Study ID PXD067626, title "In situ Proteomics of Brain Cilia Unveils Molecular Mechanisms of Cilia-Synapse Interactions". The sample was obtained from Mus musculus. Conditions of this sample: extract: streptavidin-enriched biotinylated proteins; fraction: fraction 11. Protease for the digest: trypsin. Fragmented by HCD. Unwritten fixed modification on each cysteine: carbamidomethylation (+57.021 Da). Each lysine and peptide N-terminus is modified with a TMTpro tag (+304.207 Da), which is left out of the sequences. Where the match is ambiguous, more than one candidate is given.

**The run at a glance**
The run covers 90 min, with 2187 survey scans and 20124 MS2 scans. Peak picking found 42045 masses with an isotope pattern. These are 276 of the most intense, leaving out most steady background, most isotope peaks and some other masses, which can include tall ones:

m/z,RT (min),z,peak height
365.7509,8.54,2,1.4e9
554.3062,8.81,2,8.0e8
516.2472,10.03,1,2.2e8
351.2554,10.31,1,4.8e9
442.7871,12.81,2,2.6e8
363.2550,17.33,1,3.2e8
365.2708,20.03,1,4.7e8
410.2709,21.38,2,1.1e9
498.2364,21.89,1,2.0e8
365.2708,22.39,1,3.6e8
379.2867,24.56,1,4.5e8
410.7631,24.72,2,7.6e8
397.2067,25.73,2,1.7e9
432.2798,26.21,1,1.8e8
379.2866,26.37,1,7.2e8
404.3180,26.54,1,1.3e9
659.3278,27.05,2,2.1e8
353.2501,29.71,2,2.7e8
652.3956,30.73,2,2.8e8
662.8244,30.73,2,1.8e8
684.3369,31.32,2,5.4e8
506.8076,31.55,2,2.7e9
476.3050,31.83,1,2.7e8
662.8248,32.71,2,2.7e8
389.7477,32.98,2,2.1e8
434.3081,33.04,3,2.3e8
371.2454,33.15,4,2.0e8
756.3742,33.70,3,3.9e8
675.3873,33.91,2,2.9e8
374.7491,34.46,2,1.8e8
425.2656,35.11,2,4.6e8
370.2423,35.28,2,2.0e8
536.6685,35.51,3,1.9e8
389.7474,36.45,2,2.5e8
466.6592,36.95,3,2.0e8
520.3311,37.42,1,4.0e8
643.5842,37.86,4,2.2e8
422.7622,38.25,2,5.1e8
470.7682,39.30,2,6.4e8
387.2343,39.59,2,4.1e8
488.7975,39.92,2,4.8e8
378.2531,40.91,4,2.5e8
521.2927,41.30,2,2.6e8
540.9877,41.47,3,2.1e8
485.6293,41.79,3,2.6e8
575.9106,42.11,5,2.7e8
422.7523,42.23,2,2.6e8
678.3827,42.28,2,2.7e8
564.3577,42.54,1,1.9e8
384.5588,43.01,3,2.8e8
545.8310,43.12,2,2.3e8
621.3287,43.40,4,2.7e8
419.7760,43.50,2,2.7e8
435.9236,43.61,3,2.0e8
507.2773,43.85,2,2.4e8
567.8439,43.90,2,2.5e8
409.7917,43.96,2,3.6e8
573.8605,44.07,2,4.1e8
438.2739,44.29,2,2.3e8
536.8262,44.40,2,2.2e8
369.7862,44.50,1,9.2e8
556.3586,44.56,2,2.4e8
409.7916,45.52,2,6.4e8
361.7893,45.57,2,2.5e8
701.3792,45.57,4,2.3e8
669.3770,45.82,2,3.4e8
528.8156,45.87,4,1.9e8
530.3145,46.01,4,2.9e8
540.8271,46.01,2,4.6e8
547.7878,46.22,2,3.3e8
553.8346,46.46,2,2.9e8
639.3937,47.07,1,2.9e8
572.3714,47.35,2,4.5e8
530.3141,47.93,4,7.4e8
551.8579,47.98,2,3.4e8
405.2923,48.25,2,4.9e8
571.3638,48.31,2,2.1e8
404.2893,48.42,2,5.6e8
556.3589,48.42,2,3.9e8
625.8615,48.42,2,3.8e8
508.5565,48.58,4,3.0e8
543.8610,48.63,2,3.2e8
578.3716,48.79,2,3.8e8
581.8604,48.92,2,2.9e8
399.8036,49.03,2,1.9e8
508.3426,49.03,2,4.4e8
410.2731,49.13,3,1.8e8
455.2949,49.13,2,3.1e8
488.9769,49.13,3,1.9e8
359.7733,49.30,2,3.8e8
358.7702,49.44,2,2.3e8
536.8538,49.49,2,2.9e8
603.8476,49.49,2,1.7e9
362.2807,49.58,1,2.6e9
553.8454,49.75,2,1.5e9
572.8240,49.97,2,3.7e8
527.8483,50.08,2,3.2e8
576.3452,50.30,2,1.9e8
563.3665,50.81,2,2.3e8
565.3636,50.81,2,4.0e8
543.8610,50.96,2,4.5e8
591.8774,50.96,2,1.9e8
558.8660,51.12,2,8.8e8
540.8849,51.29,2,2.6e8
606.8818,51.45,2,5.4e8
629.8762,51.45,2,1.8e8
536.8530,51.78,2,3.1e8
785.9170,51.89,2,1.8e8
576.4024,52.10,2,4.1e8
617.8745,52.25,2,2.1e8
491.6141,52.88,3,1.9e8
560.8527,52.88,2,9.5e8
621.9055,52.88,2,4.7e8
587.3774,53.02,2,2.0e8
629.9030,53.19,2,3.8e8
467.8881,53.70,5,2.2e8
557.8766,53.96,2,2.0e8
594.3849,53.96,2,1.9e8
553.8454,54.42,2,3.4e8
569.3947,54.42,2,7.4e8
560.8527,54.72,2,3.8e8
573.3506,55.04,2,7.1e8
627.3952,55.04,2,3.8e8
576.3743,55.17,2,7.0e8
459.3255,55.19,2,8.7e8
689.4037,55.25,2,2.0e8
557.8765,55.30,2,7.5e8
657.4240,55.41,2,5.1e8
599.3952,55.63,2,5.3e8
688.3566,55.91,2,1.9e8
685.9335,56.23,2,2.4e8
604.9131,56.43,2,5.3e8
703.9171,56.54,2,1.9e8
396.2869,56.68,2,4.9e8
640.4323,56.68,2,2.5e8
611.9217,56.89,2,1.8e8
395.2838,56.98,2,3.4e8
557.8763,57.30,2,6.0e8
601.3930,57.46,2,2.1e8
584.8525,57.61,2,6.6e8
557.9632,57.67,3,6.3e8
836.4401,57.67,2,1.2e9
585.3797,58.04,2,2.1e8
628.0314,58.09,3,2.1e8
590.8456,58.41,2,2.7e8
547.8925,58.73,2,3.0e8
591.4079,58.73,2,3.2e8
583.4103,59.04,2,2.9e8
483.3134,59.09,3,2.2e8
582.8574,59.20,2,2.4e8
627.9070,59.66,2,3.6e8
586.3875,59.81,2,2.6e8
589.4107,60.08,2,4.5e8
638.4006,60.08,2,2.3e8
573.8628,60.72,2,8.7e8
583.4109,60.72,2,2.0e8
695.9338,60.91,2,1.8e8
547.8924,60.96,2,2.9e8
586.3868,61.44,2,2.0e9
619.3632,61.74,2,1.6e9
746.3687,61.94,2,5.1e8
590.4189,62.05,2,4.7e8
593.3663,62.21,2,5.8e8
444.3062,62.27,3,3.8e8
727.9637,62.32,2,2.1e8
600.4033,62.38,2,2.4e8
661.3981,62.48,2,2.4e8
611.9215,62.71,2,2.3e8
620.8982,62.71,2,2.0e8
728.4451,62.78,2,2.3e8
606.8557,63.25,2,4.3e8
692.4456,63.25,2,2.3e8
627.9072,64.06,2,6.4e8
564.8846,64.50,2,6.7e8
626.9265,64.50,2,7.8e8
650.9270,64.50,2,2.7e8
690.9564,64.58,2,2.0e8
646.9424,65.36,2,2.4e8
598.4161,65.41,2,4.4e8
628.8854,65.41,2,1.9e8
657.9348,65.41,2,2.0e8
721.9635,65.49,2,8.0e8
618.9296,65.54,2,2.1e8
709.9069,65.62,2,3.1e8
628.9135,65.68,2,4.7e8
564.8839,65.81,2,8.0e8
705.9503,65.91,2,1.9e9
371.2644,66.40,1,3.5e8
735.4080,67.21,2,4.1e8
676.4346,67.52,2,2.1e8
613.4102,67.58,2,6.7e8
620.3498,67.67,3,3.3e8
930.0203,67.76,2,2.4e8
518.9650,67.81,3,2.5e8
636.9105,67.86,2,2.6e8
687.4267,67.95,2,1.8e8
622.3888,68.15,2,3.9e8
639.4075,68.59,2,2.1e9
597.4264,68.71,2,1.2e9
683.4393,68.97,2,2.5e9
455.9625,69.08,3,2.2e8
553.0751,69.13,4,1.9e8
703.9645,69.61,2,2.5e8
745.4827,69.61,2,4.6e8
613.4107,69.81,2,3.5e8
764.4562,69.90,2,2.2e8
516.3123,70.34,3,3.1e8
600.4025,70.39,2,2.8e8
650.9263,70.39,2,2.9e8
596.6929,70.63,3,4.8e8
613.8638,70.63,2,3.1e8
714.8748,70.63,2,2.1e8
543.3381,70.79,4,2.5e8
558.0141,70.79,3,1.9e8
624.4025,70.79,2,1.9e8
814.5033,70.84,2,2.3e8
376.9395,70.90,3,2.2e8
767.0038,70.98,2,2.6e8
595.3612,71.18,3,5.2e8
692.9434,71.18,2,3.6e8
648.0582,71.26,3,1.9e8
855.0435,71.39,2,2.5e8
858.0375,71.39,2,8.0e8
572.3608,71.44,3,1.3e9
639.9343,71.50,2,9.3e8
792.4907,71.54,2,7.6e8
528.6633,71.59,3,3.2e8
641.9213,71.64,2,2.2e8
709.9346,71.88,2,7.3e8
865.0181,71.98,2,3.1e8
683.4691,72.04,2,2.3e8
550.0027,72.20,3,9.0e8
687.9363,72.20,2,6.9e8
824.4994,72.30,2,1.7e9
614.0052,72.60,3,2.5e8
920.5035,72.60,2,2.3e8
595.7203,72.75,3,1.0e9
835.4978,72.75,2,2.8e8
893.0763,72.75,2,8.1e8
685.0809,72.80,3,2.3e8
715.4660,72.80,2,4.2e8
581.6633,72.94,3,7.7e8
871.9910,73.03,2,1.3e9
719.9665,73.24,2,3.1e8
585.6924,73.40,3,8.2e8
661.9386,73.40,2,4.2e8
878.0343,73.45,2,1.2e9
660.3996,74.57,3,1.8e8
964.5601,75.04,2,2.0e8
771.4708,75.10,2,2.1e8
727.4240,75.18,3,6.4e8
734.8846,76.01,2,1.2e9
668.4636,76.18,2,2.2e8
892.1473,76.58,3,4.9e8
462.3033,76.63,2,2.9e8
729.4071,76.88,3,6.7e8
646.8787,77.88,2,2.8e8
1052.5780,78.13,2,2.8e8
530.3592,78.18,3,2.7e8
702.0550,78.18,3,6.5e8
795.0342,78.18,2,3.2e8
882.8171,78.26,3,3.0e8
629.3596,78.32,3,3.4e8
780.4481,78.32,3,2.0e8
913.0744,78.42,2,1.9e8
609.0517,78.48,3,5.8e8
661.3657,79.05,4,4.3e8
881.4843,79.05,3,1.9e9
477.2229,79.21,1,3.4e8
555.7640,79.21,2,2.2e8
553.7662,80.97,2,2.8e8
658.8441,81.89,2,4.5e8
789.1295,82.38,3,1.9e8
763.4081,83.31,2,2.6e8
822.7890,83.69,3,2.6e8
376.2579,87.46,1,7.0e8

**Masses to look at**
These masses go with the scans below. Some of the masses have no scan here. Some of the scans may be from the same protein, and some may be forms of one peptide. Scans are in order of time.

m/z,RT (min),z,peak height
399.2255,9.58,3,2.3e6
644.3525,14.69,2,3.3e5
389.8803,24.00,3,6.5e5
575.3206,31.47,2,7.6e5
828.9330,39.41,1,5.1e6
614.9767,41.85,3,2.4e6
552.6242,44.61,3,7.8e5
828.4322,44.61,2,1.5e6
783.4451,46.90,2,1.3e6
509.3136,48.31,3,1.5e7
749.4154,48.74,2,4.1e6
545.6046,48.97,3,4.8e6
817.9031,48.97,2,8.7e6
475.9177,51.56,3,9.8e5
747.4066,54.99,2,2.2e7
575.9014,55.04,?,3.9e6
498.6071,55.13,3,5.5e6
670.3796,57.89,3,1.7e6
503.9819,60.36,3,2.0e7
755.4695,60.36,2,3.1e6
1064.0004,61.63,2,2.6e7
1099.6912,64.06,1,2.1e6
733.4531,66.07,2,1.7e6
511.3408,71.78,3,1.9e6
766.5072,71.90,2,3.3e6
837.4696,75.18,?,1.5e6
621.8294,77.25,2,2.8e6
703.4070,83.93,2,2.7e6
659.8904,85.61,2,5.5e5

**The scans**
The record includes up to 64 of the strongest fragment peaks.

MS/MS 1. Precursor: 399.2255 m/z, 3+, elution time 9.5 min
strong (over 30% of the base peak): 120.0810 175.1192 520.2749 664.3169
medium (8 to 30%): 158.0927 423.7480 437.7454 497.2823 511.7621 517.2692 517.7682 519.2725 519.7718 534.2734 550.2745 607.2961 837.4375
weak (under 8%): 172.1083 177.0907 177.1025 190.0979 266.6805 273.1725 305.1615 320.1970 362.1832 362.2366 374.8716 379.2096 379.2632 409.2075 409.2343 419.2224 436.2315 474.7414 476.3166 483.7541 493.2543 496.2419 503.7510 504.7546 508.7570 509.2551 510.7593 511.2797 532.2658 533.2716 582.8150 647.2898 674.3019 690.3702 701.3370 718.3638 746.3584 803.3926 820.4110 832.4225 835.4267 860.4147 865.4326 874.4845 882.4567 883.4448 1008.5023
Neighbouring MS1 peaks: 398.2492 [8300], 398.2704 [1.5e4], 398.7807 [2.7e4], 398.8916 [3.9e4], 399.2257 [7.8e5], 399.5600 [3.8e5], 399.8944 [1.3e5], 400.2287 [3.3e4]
Sequences that fit:
1. GR[+14.0157]GGGGGGFR	strong
Fragment annotation:
mz,ion
120.0810,F immonium
158.0927,y1-NH3
175.1192,y1
266.6805,b2++
305.1615,y2-NH3
362.1832,y3-NH3
362.2366,b1
379.2096,y3
409.2075,y9-NH3++
409.2343,b7++
436.2315,y4
437.7454,b8++
493.2543,y5
511.2797,b9++
550.2745,y6
607.2961,y7
647.2898,y8-NH3
664.3169,y8
874.4845,b8

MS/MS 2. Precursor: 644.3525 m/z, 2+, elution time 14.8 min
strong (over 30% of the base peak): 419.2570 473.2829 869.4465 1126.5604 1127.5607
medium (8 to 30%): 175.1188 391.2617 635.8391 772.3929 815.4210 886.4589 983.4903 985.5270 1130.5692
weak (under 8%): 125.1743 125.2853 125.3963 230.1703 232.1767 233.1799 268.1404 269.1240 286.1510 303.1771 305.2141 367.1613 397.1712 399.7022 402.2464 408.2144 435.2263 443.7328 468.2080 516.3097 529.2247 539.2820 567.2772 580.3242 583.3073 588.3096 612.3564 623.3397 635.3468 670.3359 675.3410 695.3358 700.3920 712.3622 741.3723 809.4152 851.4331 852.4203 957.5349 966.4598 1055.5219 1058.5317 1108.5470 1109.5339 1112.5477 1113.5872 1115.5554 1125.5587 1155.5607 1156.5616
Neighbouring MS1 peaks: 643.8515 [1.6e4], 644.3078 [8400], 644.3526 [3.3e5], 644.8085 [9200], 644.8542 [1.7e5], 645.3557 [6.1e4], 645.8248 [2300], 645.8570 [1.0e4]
Sequences that fit:
1. NPPSDAVQR	very strong
Fragment annotation:
mz,ion
175.1188,y1
286.1510,y2-NH3
303.1771,y2
305.2141,tag ion
391.2617,a1
397.1712,internal PPSD
402.2464,y3
419.2570,b1
435.2263,y8++
468.2080,internal PPSDA
473.2829,y4
516.3097,b2
567.2772,internal PPSDAV
588.3096,y5
635.3468,prec-H2O++
635.8391,prec-NH3++
675.3410,y6
700.3920,b4
772.3929,y7
815.4210,b5
851.4331,y8-H2O
852.4203,y8-NH3
869.4465,y8
886.4589,b6
957.5349,a7
985.5270,b7
1113.5872,b8

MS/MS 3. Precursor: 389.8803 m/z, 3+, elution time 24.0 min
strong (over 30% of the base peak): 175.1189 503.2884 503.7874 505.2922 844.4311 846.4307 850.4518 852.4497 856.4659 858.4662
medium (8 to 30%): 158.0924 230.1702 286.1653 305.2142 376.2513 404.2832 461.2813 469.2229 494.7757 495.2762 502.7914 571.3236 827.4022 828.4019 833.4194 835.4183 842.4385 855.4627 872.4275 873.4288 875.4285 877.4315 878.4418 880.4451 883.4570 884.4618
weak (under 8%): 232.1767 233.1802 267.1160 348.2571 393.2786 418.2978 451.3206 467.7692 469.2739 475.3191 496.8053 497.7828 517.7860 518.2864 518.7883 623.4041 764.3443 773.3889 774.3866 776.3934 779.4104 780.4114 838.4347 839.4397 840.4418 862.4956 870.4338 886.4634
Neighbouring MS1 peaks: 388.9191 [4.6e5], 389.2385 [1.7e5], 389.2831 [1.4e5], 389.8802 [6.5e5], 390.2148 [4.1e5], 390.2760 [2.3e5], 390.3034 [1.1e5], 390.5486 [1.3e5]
Sequences that fit: unassigned

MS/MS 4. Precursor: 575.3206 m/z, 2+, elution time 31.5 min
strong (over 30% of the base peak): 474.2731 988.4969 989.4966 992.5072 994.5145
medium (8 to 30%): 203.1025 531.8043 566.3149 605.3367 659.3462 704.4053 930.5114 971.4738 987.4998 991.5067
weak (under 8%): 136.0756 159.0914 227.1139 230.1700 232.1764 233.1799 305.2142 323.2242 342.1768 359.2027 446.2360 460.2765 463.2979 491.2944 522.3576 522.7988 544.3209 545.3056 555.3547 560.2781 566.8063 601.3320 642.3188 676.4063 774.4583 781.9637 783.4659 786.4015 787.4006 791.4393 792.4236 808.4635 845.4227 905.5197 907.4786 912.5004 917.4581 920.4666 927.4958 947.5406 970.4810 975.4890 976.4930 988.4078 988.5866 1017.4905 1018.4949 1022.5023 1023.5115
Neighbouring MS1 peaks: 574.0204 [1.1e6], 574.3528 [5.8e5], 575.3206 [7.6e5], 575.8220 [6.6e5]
Sequences that fit:
1. WNVSRPS	very strong
Fragment annotation:
mz,ion
159.0914,W immonium
203.1025,y2
305.2142,tag ion
342.1768,y3-NH3
359.2027,y3
446.2360,y4
463.2979,a1
474.2731,b5++
491.2944,b1
522.7988,b6++
545.3056,y5
566.3149,prec-H2O++
566.8063,prec-NH3++
605.3367,b2
642.3188,y6-NH3
659.3462,y6
676.4063,a3
704.4053,b3
791.4393,b4
930.5114,b5-NH3
947.5406,b5

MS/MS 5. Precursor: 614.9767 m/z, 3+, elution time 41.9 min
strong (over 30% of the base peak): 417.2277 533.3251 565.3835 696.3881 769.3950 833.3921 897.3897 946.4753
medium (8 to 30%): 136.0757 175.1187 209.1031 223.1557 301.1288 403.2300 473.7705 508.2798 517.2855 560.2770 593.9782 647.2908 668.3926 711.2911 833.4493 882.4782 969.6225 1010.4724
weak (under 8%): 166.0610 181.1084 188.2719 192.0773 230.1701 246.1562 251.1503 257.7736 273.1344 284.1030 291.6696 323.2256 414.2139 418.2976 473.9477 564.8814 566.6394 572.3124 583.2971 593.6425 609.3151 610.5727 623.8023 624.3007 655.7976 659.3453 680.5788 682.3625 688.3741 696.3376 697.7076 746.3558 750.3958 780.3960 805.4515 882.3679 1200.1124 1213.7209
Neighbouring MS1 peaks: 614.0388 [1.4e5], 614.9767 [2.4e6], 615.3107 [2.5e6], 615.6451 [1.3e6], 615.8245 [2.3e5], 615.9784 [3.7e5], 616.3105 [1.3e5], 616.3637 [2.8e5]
Sequences that fit:
1. LDYHISVQNM[+31.9898]MR	moderate
2. LDYHISVQNMM[+31.9898]R	very weak
Too few site-determining ions to place the modification firmly.
Fragment annotation for the first candidate:
mz,ion
136.0757,Y immonium
175.1187,y1
223.1557,internal HI-CO
251.1503,internal HI
273.1344,internal YH-CO
301.1288,internal YH
414.2139,internal YHI
417.2277,b4++
418.2976,b1
473.7705,b5++
508.2798,b6-H2O++
517.2855,b6++
533.3251,b2
647.2908,y10-NH3++
655.7976,y10++
668.3926,a3
696.3881,b3
711.2911,y5
805.4515,a4
833.4493,b4
897.3897,y7
1010.4724,y8

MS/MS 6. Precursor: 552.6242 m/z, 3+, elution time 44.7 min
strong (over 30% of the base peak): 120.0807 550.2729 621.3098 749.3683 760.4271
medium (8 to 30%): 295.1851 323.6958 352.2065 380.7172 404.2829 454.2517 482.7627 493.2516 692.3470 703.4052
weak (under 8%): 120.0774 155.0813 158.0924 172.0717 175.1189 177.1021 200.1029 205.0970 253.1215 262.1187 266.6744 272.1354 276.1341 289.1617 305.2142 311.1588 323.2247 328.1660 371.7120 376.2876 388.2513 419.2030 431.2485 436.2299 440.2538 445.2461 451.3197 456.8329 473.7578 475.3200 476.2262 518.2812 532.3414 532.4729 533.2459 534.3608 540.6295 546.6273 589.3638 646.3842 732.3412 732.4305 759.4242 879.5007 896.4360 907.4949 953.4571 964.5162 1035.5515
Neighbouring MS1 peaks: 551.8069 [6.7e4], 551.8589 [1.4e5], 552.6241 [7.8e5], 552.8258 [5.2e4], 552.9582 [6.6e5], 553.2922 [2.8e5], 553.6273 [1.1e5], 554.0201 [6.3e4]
Sequences that fit:
1. VAGGGGGFGAAGGFGGR	very strong
Fragment annotation:
mz,ion
120.0807,F immonium
158.0924,y1-NH3
172.0717,internal GGG
175.1189,y1
177.1021,internal GF-CO
200.1029,internal GAA
205.0970,internal GF
262.1187,internal GGF
272.1354,y3-NH3
276.1341,internal FGA
289.1617,y3
305.2142,tag ion
311.1588,y7++
376.2876,a1
404.2829,b1
419.2030,y4-NH3
436.2299,y4
475.3200,b2
476.2262,y5-NH3
493.2516,y5
532.3414,b3
533.2459,y6-NH3
550.2729,y6
589.3638,b4
621.3098,y7
646.3842,b5
692.3470,y8
703.4052,b6
732.3412,y9-NH3
732.4305,a7
749.3683,y9
760.4271,b7
879.5007,a8
896.4360,y10
907.4949,b8
953.4571,y11
964.5162,b9
1035.5515,b10

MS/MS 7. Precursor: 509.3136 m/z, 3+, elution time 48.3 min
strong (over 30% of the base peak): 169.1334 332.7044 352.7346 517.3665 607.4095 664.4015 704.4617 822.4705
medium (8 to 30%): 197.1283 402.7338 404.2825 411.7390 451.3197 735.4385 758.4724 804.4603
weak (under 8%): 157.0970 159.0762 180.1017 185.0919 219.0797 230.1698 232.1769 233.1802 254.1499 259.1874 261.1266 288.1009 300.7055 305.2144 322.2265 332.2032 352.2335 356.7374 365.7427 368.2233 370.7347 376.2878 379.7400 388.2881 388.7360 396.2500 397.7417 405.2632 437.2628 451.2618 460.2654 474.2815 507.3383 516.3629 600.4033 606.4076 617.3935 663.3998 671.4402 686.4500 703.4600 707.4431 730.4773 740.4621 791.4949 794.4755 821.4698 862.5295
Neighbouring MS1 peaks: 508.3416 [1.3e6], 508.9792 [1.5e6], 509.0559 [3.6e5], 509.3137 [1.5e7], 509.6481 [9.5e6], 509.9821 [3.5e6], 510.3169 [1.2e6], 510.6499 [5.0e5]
Sequences that fit:
1. VLM[+15.9949]ASPVGK	very strong
Fragment annotation:
mz,ion
157.0970,internal VG
159.0762,internal AS
169.1334,internal PV-CO
185.0919,internal SP
197.1283,internal PV
219.0797,internal M[+15.9949]A
254.1499,internal PVG
261.1266,internal LM[+15.9949]
305.2144,tag ion
352.7346,y4++
376.2878,a1
396.2500,y5++
404.2825,b1
451.3197,y1
517.3665,b2
600.4033,b3-CH4SO
607.4095,y3
664.4015,b3
671.4402,b4-CH4SO
686.4500,y4-H2O
704.4617,y4
707.4431,a4
735.4385,b4
758.4724,b5-CH4SO
791.4949,y5
794.4755,a5
804.4603,b5-H2O
822.4705,b5
862.5295,y6

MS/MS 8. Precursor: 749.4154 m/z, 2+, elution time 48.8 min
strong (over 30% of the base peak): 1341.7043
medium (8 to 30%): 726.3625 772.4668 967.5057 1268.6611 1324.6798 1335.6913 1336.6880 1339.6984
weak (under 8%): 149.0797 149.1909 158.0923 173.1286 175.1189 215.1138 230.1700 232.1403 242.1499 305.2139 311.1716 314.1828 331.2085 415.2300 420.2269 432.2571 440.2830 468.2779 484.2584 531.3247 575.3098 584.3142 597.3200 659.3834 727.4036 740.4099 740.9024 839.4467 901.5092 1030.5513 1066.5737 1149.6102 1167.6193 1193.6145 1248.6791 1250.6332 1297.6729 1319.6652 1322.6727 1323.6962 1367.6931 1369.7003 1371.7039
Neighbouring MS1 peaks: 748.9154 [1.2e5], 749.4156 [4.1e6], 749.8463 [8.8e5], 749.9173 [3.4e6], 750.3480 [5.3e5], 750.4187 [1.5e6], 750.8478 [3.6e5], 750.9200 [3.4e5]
Sequences that fit:
1. YEELQVTVGR	very strong
Fragment annotation:
mz,ion
158.0923,y1-NH3
175.1189,y1
215.1138,y2-NH3
232.1403,y2
305.2139,tag ion
314.1828,y3-NH3
331.2085,y3
415.2300,y4-NH3
432.2571,y4
440.2830,a1
468.2779,b1
531.3247,y5
597.3200,b2
659.3834,y6
726.3625,b3
740.4099,prec-H2O++
740.9024,prec-NH3++
772.4668,y7
839.4467,b4
901.5092,y8
967.5057,b5
1030.5513,y9
1066.5737,b6
1149.6102,b7-H2O
1167.6193,b7
1248.6791,b8-H2O

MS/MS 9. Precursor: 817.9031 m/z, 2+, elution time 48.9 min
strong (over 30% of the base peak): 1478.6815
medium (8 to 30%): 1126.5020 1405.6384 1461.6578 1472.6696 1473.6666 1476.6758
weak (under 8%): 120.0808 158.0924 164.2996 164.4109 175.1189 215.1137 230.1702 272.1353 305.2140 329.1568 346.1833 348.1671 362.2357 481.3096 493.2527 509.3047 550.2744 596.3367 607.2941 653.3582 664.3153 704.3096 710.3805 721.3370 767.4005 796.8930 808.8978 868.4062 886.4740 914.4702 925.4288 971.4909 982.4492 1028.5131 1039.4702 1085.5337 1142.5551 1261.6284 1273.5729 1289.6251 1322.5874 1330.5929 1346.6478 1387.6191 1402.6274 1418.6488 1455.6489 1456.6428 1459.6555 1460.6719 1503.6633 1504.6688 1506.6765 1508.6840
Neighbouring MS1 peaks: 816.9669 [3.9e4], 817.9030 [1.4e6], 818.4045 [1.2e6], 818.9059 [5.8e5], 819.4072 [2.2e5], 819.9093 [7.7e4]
Sequences that fit:
1. GFSGGGFGGGGFGGGR	very strong
Fragment annotation:
mz,ion
120.0808,F immonium
158.0924,y1-NH3
175.1189,y1
215.1137,y2-NH3
272.1353,y3-NH3
305.2140,tag ion
329.1568,y4-NH3
346.1833,y4
362.2357,b1
481.3096,a2
493.2527,y5
509.3047,b2
550.2744,y6
596.3367,b3
607.2941,y7
653.3582,b4
664.3153,y8
704.3096,y9-NH3
710.3805,b5
721.3370,y9
767.4005,b6
808.8978,prec-H2O++
868.4062,y10
886.4740,a7
914.4702,b7
925.4288,y11
971.4909,b8
982.4492,y12
1028.5131,b9
1039.4702,y13
1085.5337,b10
1126.5020,y14
1142.5551,b11
1261.6284,a12
1273.5729,y15
1289.6251,b12
1346.6478,b13

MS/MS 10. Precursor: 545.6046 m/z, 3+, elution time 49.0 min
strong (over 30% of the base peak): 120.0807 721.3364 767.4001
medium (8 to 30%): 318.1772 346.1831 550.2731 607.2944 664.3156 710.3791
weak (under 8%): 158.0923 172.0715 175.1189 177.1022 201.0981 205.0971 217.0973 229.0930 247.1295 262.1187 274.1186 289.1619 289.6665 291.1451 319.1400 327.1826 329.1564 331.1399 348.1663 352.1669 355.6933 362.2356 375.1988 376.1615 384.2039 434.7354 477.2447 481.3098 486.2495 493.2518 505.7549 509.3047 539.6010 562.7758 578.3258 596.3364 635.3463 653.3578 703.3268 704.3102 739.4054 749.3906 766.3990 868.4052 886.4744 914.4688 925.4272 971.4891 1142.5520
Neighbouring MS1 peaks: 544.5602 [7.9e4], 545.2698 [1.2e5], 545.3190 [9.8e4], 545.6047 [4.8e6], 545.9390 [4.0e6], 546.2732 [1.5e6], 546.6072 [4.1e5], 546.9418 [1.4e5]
Same neutral mass as scan 9, in a different charge state and at about the same time. The peaks in common include that scan's y4, y5, y6, y7, y8, y9, y10 and y11.
Sequences that fit:
1. GFSGGGFGGGGFGGGR	very strong
Fragment annotation:
mz,ion
120.0807,F immonium
158.0923,y1-NH3
172.0715,internal GGG
175.1189,y1
177.1022,internal GF-CO
205.0971,internal GF
229.0930,internal GGGG
247.1295,y5++
262.1187,internal GGF
289.1619,y3
319.1400,internal GGGF
329.1564,y4-NH3
346.1831,y4
362.2356,b1
481.3098,a2
493.2518,y5
509.3047,b2
539.6010,prec-H2O+++
550.2731,y6
578.3258,b3-H2O
596.3364,b3
607.2944,y7
635.3463,b4-H2O
653.3578,b4
664.3156,y8
704.3102,y9-NH3
710.3791,b5
721.3364,y9
739.4054,a6
749.3906,b6-H2O
767.4001,b6
868.4052,y10
886.4744,a7
914.4688,b7
925.4272,y11
971.4891,b8
1142.5520,b11

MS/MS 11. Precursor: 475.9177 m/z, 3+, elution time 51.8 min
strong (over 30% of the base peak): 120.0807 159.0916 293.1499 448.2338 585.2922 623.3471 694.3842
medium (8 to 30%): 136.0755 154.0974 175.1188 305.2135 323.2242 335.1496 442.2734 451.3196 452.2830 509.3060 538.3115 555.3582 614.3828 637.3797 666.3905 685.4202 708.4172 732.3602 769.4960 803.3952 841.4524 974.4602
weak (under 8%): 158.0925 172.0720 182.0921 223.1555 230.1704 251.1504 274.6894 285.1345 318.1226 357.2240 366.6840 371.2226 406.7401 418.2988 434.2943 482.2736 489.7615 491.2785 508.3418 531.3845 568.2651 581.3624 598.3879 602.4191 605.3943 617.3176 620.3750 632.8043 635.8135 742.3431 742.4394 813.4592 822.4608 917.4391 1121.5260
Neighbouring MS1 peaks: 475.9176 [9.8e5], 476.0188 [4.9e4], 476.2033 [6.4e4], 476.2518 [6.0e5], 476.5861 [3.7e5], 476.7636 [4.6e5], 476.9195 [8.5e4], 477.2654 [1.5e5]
Sequences that fit:
1. FGNAFHLCR	very strong
Fragment annotation:
mz,ion
120.0807,F immonium
158.0925,y1-NH3
172.0720,internal GN
175.1188,y1
223.1555,internal HL-CO
251.1504,internal HL
285.1345,internal FH
293.1499,y4++
305.2135,tag ion
318.1226,y2-NH3
335.1496,y2
366.6840,y5++
448.2338,y3
452.2830,b1
489.7615,b6++
509.3060,b2
568.2651,y4-NH3
585.2922,y4
617.3176,b8-H2O++
623.3471,b3
666.3905,a4
694.3842,b4
732.3602,y5
803.3952,y6
813.4592,a5
841.4524,b5
917.4391,y7
974.4602,y8

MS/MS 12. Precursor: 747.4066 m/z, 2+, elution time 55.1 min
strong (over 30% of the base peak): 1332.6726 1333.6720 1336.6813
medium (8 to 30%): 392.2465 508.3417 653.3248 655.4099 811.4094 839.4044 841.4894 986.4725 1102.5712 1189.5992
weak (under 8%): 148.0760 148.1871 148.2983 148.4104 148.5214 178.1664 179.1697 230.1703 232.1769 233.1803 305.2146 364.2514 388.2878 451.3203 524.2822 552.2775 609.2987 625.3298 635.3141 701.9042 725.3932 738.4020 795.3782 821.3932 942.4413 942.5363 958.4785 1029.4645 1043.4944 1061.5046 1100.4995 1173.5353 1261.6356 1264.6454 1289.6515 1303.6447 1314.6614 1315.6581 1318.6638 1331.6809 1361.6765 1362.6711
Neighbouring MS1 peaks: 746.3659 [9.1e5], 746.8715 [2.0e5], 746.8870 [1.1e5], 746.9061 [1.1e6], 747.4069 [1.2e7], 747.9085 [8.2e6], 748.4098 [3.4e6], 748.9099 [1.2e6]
Sequences that fit:
1. SCTWFGK	very strong
Fragment annotation:
mz,ion
305.2146,tag ion
364.2514,a1
392.2465,b1
451.3203,y1
508.3417,y2
524.2822,a2
552.2775,b2
625.3298,a3
635.3141,b3-H2O
653.3248,b3
655.4099,y3
738.4020,prec-H2O++
811.4094,a4
821.3932,b4-H2O
839.4044,b4
841.4894,y4
942.5363,y5
958.4785,a5
986.4725,b5
1043.4944,b6
1102.5712,y6

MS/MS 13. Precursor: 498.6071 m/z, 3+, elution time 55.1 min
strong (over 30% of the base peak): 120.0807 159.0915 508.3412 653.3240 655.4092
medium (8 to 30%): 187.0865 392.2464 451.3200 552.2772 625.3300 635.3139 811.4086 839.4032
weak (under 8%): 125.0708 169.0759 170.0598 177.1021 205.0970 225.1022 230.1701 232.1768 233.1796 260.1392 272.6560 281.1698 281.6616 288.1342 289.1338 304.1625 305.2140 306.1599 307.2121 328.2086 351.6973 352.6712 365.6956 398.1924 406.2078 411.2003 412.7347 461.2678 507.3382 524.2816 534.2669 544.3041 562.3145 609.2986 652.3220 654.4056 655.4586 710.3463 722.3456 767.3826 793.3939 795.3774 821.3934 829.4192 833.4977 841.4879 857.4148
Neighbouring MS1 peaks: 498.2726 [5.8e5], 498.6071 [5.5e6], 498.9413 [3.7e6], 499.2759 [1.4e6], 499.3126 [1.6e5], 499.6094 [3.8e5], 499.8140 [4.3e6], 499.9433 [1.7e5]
Same neutral mass as scan 12, in a different charge state and at about the same time. The peaks in common include scan 12's b1, b2, b3, b4, y1, y2, y3 and y4.
Sequences that fit:
1. SCTWFGK	very strong
Fragment annotation:
mz,ion
120.0807,F immonium
159.0915,W immonium
177.1021,internal FG-CO
205.0970,internal FG
260.1392,internal TW-CO
281.1698,y4+++
288.1342,internal TW
305.2140,tag ion
328.2086,y3++
392.2464,b1
412.7347,y4-NH3++
451.3200,y1
508.3412,y2
524.2816,a2
534.2669,b2-H2O
552.2772,b2
625.3300,a3
635.3139,b3-H2O
653.3240,b3
655.4092,y3
811.4086,a4
821.3934,b4-H2O
839.4032,b4
841.4879,y4

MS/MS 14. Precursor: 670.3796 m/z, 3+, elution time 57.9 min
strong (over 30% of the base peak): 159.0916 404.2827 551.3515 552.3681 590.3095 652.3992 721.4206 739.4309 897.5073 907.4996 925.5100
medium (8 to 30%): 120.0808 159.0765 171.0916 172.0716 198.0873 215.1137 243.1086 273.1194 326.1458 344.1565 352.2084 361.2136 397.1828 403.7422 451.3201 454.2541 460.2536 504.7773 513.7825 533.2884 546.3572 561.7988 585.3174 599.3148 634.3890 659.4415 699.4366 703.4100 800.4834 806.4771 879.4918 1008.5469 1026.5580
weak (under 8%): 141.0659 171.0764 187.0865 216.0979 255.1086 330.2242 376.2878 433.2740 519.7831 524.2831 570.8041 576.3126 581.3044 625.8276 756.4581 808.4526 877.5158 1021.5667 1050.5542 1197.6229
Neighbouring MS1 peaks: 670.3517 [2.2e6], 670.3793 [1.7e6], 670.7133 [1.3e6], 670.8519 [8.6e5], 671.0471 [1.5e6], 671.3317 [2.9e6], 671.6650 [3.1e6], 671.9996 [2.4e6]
Sequences that fit:
1. QILM[+15.9949]ASGSTTFTK	strong
Fragment annotation:
mz,ion
120.0808,F immonium
433.2740,b1
451.3201,y1
546.3572,b2
552.3681,y2
659.4415,b3
699.4366,y3
800.4834,y4
806.4771,b4
877.5158,b5
1021.5667,b7

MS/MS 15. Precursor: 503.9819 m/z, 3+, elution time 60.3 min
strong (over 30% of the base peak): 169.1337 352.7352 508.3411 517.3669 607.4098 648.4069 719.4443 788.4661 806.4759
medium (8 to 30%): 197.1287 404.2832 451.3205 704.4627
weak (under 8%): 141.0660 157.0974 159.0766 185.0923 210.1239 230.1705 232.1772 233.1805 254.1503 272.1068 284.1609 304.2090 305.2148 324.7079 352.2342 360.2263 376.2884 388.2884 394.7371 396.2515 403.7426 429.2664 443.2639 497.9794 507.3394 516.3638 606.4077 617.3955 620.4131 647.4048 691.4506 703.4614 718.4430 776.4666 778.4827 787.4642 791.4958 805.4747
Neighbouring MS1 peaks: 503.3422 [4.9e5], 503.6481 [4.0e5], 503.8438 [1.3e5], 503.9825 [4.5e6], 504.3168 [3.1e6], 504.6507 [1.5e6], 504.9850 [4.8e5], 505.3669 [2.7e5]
Compared with scan 7, this peptide measures about 16.00 Da lighter. The peaks in common include scan 7's b1, b2, y1, y3, y4, y4++, y5 and y5++. Shifted by that mass: that scan's b3 to 648.4069, b4 to 719.4443, b5 to 806.4759.
Sequences that fit:
1. VLMASPVGK	very strong
Fragment annotation:
mz,ion
141.0660,internal AS-H2O
157.0974,internal VG
159.0766,internal AS
169.1337,internal PV-CO
185.0923,internal SP
197.1287,internal PV
254.1503,internal PVG
284.1609,internal SPV
304.2090,y3++
305.2148,tag ion
352.7352,y4++
376.2884,a1
396.2515,y5++
404.2832,b1
451.3205,y1
497.9794,prec-H2O+++
508.3411,y2
517.3669,b2
607.4098,y3
620.4131,a3
648.4069,b3
691.4506,a4
704.4627,y4
719.4443,b4
778.4827,a5
788.4661,b5-H2O
791.4958,y5
806.4759,b5

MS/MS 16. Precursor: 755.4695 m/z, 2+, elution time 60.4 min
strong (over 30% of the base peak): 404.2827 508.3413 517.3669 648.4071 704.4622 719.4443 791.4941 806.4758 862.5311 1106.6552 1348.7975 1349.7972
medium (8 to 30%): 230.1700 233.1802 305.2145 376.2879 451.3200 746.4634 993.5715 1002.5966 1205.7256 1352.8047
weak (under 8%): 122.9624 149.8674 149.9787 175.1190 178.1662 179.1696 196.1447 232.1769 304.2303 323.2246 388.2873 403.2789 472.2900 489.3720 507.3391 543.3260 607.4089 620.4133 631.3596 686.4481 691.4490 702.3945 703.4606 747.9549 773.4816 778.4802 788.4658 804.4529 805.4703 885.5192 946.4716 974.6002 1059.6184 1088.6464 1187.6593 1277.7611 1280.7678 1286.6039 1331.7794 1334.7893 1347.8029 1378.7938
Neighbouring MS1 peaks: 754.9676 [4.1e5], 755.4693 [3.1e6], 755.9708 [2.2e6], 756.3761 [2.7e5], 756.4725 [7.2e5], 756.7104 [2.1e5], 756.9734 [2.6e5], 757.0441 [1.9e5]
The same neutral mass as scan 15, at another charge and at about the same time. The peaks in common include that scan's b3, b4, b5, y1, y2, y3, y4 and y5.
Sequences that fit:
1. VLMASPVGK	very strong
Fragment annotation:
mz,ion
305.2145,tag ion
376.2879,a1
404.2827,b1
451.3200,y1
489.3720,a2
508.3413,y2
517.3669,b2
607.4089,y3
620.4133,a3
648.4071,b3
686.4481,y4-H2O
691.4490,a4
704.4622,y4
719.4443,b4
746.4634,prec-H2O++
773.4816,y5-H2O
778.4802,a5
788.4658,b5-H2O
791.4941,y5
806.4758,b5
862.5311,y6
885.5192,b6-H2O
974.6002,a7
993.5715,y7
1002.5966,b7
1059.6184,b8
1088.6464,y8-H2O
1106.6552,y8

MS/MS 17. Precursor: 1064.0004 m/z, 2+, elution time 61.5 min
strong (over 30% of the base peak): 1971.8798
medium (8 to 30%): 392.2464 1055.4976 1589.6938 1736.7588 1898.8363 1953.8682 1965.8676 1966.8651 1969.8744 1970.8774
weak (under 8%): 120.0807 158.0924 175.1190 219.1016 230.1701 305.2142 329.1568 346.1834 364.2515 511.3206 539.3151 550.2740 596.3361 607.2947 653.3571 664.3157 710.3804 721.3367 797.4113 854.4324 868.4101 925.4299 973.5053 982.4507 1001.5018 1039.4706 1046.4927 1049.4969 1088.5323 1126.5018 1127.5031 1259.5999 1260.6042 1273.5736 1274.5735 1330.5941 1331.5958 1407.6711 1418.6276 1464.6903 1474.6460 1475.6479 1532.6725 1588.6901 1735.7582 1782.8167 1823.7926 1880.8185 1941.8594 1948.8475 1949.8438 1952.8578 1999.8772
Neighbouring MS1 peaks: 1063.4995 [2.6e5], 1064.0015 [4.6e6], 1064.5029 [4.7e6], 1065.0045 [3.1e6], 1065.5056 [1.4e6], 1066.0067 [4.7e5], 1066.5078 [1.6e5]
Relative to scan 10, the neutral mass is about 492.19 Da heavier. Shared peaks include that scan's y1, y4, y6, y7, y8, y9, y10 and y11. Moved by the same mass: scan 10's b1 to 854.4324 (b7 here), b2 to 1001.5018 (b8 here), b3 to 1088.5323 (b9 here), b6 to 1259.5999 (b12 here).
Sequences that fit:
1. SFGGGSGFSGGGFGGGGFGGGR	very strong
Fragment annotation:
mz,ion
120.0807,F immonium
158.0924,y1-NH3
175.1190,y1
305.2142,tag ion
329.1568,y4-NH3
346.1834,y4
364.2515,a1
392.2464,b1
511.3206,a2
539.3151,b2
550.2740,y6
596.3361,b3
607.2947,y7
653.3571,b4
664.3157,y8
710.3804,b5
721.3367,y9
797.4113,b6
854.4324,b7
868.4101,y10
925.4299,y11
973.5053,a8
982.4507,y12
1001.5018,b8
1039.4706,y13
1055.4976,prec-NH3++
1088.5323,b9
1126.5018,y14
1127.5031,y14 13C
1259.5999,b12
1260.6042,b12 13C
1273.5736,y15
1330.5941,y16
1474.6460,y18
1588.6901,y20
1735.7582,y21

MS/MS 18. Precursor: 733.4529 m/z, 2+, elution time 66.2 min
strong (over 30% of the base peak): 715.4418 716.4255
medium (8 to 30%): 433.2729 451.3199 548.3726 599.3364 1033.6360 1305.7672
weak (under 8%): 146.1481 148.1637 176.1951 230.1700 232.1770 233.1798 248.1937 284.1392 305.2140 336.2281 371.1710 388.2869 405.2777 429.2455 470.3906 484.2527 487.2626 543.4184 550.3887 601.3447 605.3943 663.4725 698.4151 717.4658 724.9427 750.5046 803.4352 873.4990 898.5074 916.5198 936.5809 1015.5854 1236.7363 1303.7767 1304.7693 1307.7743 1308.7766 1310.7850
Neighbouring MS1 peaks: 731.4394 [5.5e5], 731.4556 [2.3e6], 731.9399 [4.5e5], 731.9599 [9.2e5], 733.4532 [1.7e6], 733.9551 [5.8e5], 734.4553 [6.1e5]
Sequences that fit:
1. QPWSLVK	very strong
Fragment annotation:
mz,ion
305.2140,tag ion
371.1710,internal PWS
405.2777,a1
433.2729,b1
451.3199,y1
484.2527,internal PWSL
550.3887,y2
663.4725,y3
724.9427,prec-NH3++
750.5046,y4
803.4352,b4
898.5074,b5-H2O
916.5198,b5
936.5809,y5
1015.5854,b6
1033.6360,y6

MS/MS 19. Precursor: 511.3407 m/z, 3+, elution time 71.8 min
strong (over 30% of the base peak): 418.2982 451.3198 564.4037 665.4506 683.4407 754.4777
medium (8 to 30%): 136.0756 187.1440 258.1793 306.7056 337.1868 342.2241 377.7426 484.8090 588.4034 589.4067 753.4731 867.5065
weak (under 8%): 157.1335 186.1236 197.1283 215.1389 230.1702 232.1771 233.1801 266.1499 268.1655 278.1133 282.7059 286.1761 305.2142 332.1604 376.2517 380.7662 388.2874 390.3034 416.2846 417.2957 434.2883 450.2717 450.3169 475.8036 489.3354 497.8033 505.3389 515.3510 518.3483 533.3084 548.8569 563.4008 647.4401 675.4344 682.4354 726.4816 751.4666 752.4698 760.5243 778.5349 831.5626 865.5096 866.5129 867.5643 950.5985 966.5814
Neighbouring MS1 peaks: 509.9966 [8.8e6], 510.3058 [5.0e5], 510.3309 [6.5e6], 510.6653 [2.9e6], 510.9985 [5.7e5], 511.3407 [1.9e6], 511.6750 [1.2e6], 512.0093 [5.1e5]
Sequences that fit:
1. LPPAALTLK	very strong
Fragment annotation:
mz,ion
187.1440,internal LT-CO
197.1283,internal LT-H2O
215.1389,internal LT
266.1499,internal PPA
268.1655,internal ALT-H2O
282.7059,y2++
286.1761,internal ALT
305.2142,tag ion
337.1868,internal PPAA
380.7662,y4-H2O++
390.3034,a1
416.2846,y5-H2O++
418.2982,b1
434.2883,y1-NH3
450.2717,internal PPAAL
451.3198,y1
505.3389,prec-H2O+++
515.3510,b2
548.8569,y8-H2O++
564.4037,y2
647.4401,y3-H2O
665.4506,y3
683.4407,b4
726.4816,a5
754.4777,b5
760.5243,y4-H2O
778.5349,y4
831.5626,y5-H2O
867.5643,b6
950.5985,b7-H2O

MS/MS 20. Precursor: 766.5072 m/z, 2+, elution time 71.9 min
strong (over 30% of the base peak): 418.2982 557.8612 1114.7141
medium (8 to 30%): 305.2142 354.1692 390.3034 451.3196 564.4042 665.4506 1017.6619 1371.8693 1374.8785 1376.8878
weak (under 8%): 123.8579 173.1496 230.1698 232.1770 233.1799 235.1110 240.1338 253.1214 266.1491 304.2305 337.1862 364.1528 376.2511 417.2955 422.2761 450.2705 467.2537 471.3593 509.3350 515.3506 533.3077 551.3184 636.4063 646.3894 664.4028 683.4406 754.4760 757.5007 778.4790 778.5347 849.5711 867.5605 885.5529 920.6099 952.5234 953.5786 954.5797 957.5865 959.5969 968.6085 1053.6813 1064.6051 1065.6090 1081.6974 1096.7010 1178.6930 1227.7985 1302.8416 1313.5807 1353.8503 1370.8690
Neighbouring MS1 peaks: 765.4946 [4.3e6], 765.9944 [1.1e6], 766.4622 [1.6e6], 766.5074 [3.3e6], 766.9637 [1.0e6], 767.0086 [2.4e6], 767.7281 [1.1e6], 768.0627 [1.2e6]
The same neutral mass as scan 19, at another charge and at about the same time. Recurring here: that scan's b2, b4, b5, b6, y1, y2, y3 and y4.
Sequences that fit:
1. LPPAALTLK	very strong
Fragment annotation:
mz,ion
240.1338,internal PAA
266.1491,internal PPA
305.2142,tag ion
337.1862,internal PPAA
390.3034,a1
418.2982,b1
450.2705,internal PPAAL
451.3196,y1
509.3350,y7++
515.3506,b2
551.3184,internal PPAALT
557.8612,y8++
564.4042,y2
665.4506,y3
683.4406,b4
754.4760,b5
757.5007,prec-H2O++
778.5347,y4
849.5711,y5
867.5605,b6
920.6099,y6
968.6085,b7
1017.6619,y7
1081.6974,b8
1096.7010,y8-H2O
1114.7141,y8

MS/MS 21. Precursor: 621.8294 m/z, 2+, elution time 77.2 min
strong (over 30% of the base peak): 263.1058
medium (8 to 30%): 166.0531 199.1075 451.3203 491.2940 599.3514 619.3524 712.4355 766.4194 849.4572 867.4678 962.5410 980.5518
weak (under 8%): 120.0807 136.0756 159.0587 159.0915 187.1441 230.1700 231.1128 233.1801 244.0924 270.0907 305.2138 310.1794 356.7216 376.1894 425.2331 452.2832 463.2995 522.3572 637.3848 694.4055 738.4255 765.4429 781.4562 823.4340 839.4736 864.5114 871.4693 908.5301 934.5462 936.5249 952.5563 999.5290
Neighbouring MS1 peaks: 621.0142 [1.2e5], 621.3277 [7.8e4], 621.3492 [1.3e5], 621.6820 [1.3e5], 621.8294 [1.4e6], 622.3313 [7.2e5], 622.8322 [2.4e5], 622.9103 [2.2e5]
Sequences that fit:
1. WQFTLPM[+15.9949]	strong
Fragment annotation:
mz,ion
120.0807,F immonium
159.0915,W immonium
166.0531,y1
199.1075,y2-CH4SO
263.1058,y2
305.2138,tag ion
376.1894,y3
463.2995,a1
491.2940,b1
619.3524,b2
738.4255,a3
766.4194,b3
839.4736,a4
849.4572,b4-H2O
867.4678,b4
952.5563,a5
962.5410,b5-H2O
980.5518,b5

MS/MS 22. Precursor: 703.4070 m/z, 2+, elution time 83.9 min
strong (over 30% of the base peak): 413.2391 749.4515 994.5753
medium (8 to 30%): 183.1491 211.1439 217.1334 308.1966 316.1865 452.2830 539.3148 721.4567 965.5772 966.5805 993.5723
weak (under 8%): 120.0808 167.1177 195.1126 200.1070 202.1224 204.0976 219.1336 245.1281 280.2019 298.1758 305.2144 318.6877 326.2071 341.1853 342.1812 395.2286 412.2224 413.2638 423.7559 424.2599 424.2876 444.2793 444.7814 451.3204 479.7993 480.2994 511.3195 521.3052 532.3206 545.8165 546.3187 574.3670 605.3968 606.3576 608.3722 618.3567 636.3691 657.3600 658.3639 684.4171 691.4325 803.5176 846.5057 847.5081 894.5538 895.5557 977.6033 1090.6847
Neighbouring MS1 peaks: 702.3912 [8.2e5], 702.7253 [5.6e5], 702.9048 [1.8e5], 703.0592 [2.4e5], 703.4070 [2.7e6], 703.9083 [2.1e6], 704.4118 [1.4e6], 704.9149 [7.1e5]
Sequences that fit:
1. FSPIPFPPLS	very strong
Fragment annotation:
mz,ion
120.0808,F immonium
167.1177,internal PP-CO
183.1491,internal PI-CO
195.1126,internal PP
211.1439,internal PI
217.1334,internal PF-CO
219.1336,y2
245.1281,internal PF
298.1758,y3-H2O
305.2144,tag ion
308.1966,internal PIP
316.1865,y3
342.1812,internal PFP
395.2286,y4-H2O
413.2391,y4
424.2876,a1
452.2830,b1
511.3195,a2
521.3052,b2-H2O
539.3148,b2
608.3722,a3
618.3567,b3-H2O
636.3691,b3
657.3600,y6
721.4567,a4
749.4515,b4
846.5057,b5
965.5772,a6
993.5723,b6

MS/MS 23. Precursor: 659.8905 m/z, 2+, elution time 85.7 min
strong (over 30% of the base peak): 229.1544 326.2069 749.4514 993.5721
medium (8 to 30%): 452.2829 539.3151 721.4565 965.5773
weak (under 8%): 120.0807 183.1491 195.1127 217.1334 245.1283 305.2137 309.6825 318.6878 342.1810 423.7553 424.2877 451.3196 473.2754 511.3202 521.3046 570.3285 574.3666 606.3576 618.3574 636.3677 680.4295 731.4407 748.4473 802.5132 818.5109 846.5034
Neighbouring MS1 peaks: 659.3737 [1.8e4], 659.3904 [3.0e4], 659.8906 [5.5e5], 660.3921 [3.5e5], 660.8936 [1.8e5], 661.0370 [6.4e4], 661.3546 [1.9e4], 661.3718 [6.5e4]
Compared with scan 22, the neutral mass is about 87.03 Da lighter. Shared peaks include scan 22's b1, b2, b3, b4, b5 and b6. Moved by the same mass: scan 22's y3 to 229.1544 (y2 here), y4 to 326.2069 (y3 here), y6 to 570.3285 (y5 here).
Sequences that fit:
1. FSPIPFPPL	very strong
Fragment annotation:
mz,ion
120.0807,F immonium
195.1127,internal PP
217.1334,internal PF-CO
229.1544,y2
245.1283,internal PF
305.2137,tag ion
326.2069,y3
342.1810,internal PFP
424.2877,a1
452.2829,b1
473.2754,y4
511.3202,a2
521.3046,b2-H2O
539.3151,b2
570.3285,y5
618.3574,b3-H2O
636.3677,b3
721.4565,a4
731.4407,b4-H2O
749.4514,b4
818.5109,a5
846.5034,b5
965.5773,a6
993.5721,b6

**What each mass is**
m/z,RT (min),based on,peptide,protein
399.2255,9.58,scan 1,GR[+14.0157]GGGGGGFR,"KRT2 of Homo sapiens (or a close relative), a contaminant"
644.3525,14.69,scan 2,NPPSDAVQR,Cask
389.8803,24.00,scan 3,unlabelled,-
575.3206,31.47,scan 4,WNVSRPS,Prpf8
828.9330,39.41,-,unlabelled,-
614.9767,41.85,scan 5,LDYHISVQNM[+31.9898]MR (site uncertain),Atp5pb
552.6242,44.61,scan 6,VAGGGGGFGAAGGFGGR,"KRT2 of Homo sapiens (or a close relative), a contaminant"
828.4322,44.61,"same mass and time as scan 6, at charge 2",VAGGGGGFGAAGGFGGR,"KRT2 of Homo sapiens (or a close relative), a contaminant"
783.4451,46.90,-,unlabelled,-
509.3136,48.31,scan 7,VLM[+15.9949]ASPVGK,Ipo4
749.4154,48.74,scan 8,YEELQVTVGR,"KRT2 of Homo sapiens (or a close relative), a contaminant"
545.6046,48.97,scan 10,GFSGGGFGGGGFGGGR,"KRT2 of Homo sapiens (or a close relative), a contaminant"
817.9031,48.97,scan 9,GFSGGGFGGGGFGGGR,"KRT2 of Homo sapiens (or a close relative), a contaminant"
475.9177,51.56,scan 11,FGNAFHLCR,Prpf8
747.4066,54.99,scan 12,SCTWFGK,Cask
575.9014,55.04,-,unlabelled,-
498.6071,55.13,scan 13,SCTWFGK,Cask
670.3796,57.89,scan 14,QILM[+15.9949]ASGSTTFTK,Prpf8
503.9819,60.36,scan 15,VLMASPVGK,Ipo4
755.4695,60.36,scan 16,VLMASPVGK,Ipo4
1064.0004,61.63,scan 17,SFGGGSGFSGGGFGGGGFGGGR,"KRT2 of Homo sapiens (or a close relative), a contaminant"
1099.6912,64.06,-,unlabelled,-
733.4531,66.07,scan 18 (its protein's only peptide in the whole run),QPWSLVK,Gramd1a (rests on one peptide)
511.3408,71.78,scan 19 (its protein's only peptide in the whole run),LPPAALTLK,Lyrm2 (rests on one peptide)
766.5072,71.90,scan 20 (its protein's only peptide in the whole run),LPPAALTLK,Lyrm2 (rests on one peptide)
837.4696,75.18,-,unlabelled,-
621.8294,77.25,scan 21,WQFTLPM[+15.9949],Prpf8
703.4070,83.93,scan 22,FSPIPFPPLS,Prpf8
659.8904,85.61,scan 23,FSPIPFPPL,Prpf8

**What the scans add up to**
- Scans 1, 6, 8, 9, 10 and 17: 5 peptides of Keratin, type II cytoskeletal 2 epidermal (KRT2, P35908, Homo sapiens), a common contaminant. These scans cover residues 11-20, 76-92, 101-122 and 375-384 of its 639 residues.
- Scans 2, 12 and 13: 2 peptides of Peripheral plasma membrane protein CASK (Cask, O70589). These scans cover residues 400-408 and 697-703 of its 926 residues.
- Scans 4, 11, 14, 21, 22 and 23: 6 peptides of Pre-mRNA-processing-splicing factor 8 (Prpf8, Q99PV0). These scans cover residues 228-234, 540-548, 822-831, 1246-1258 and 1637-1643 of its 2335 residues.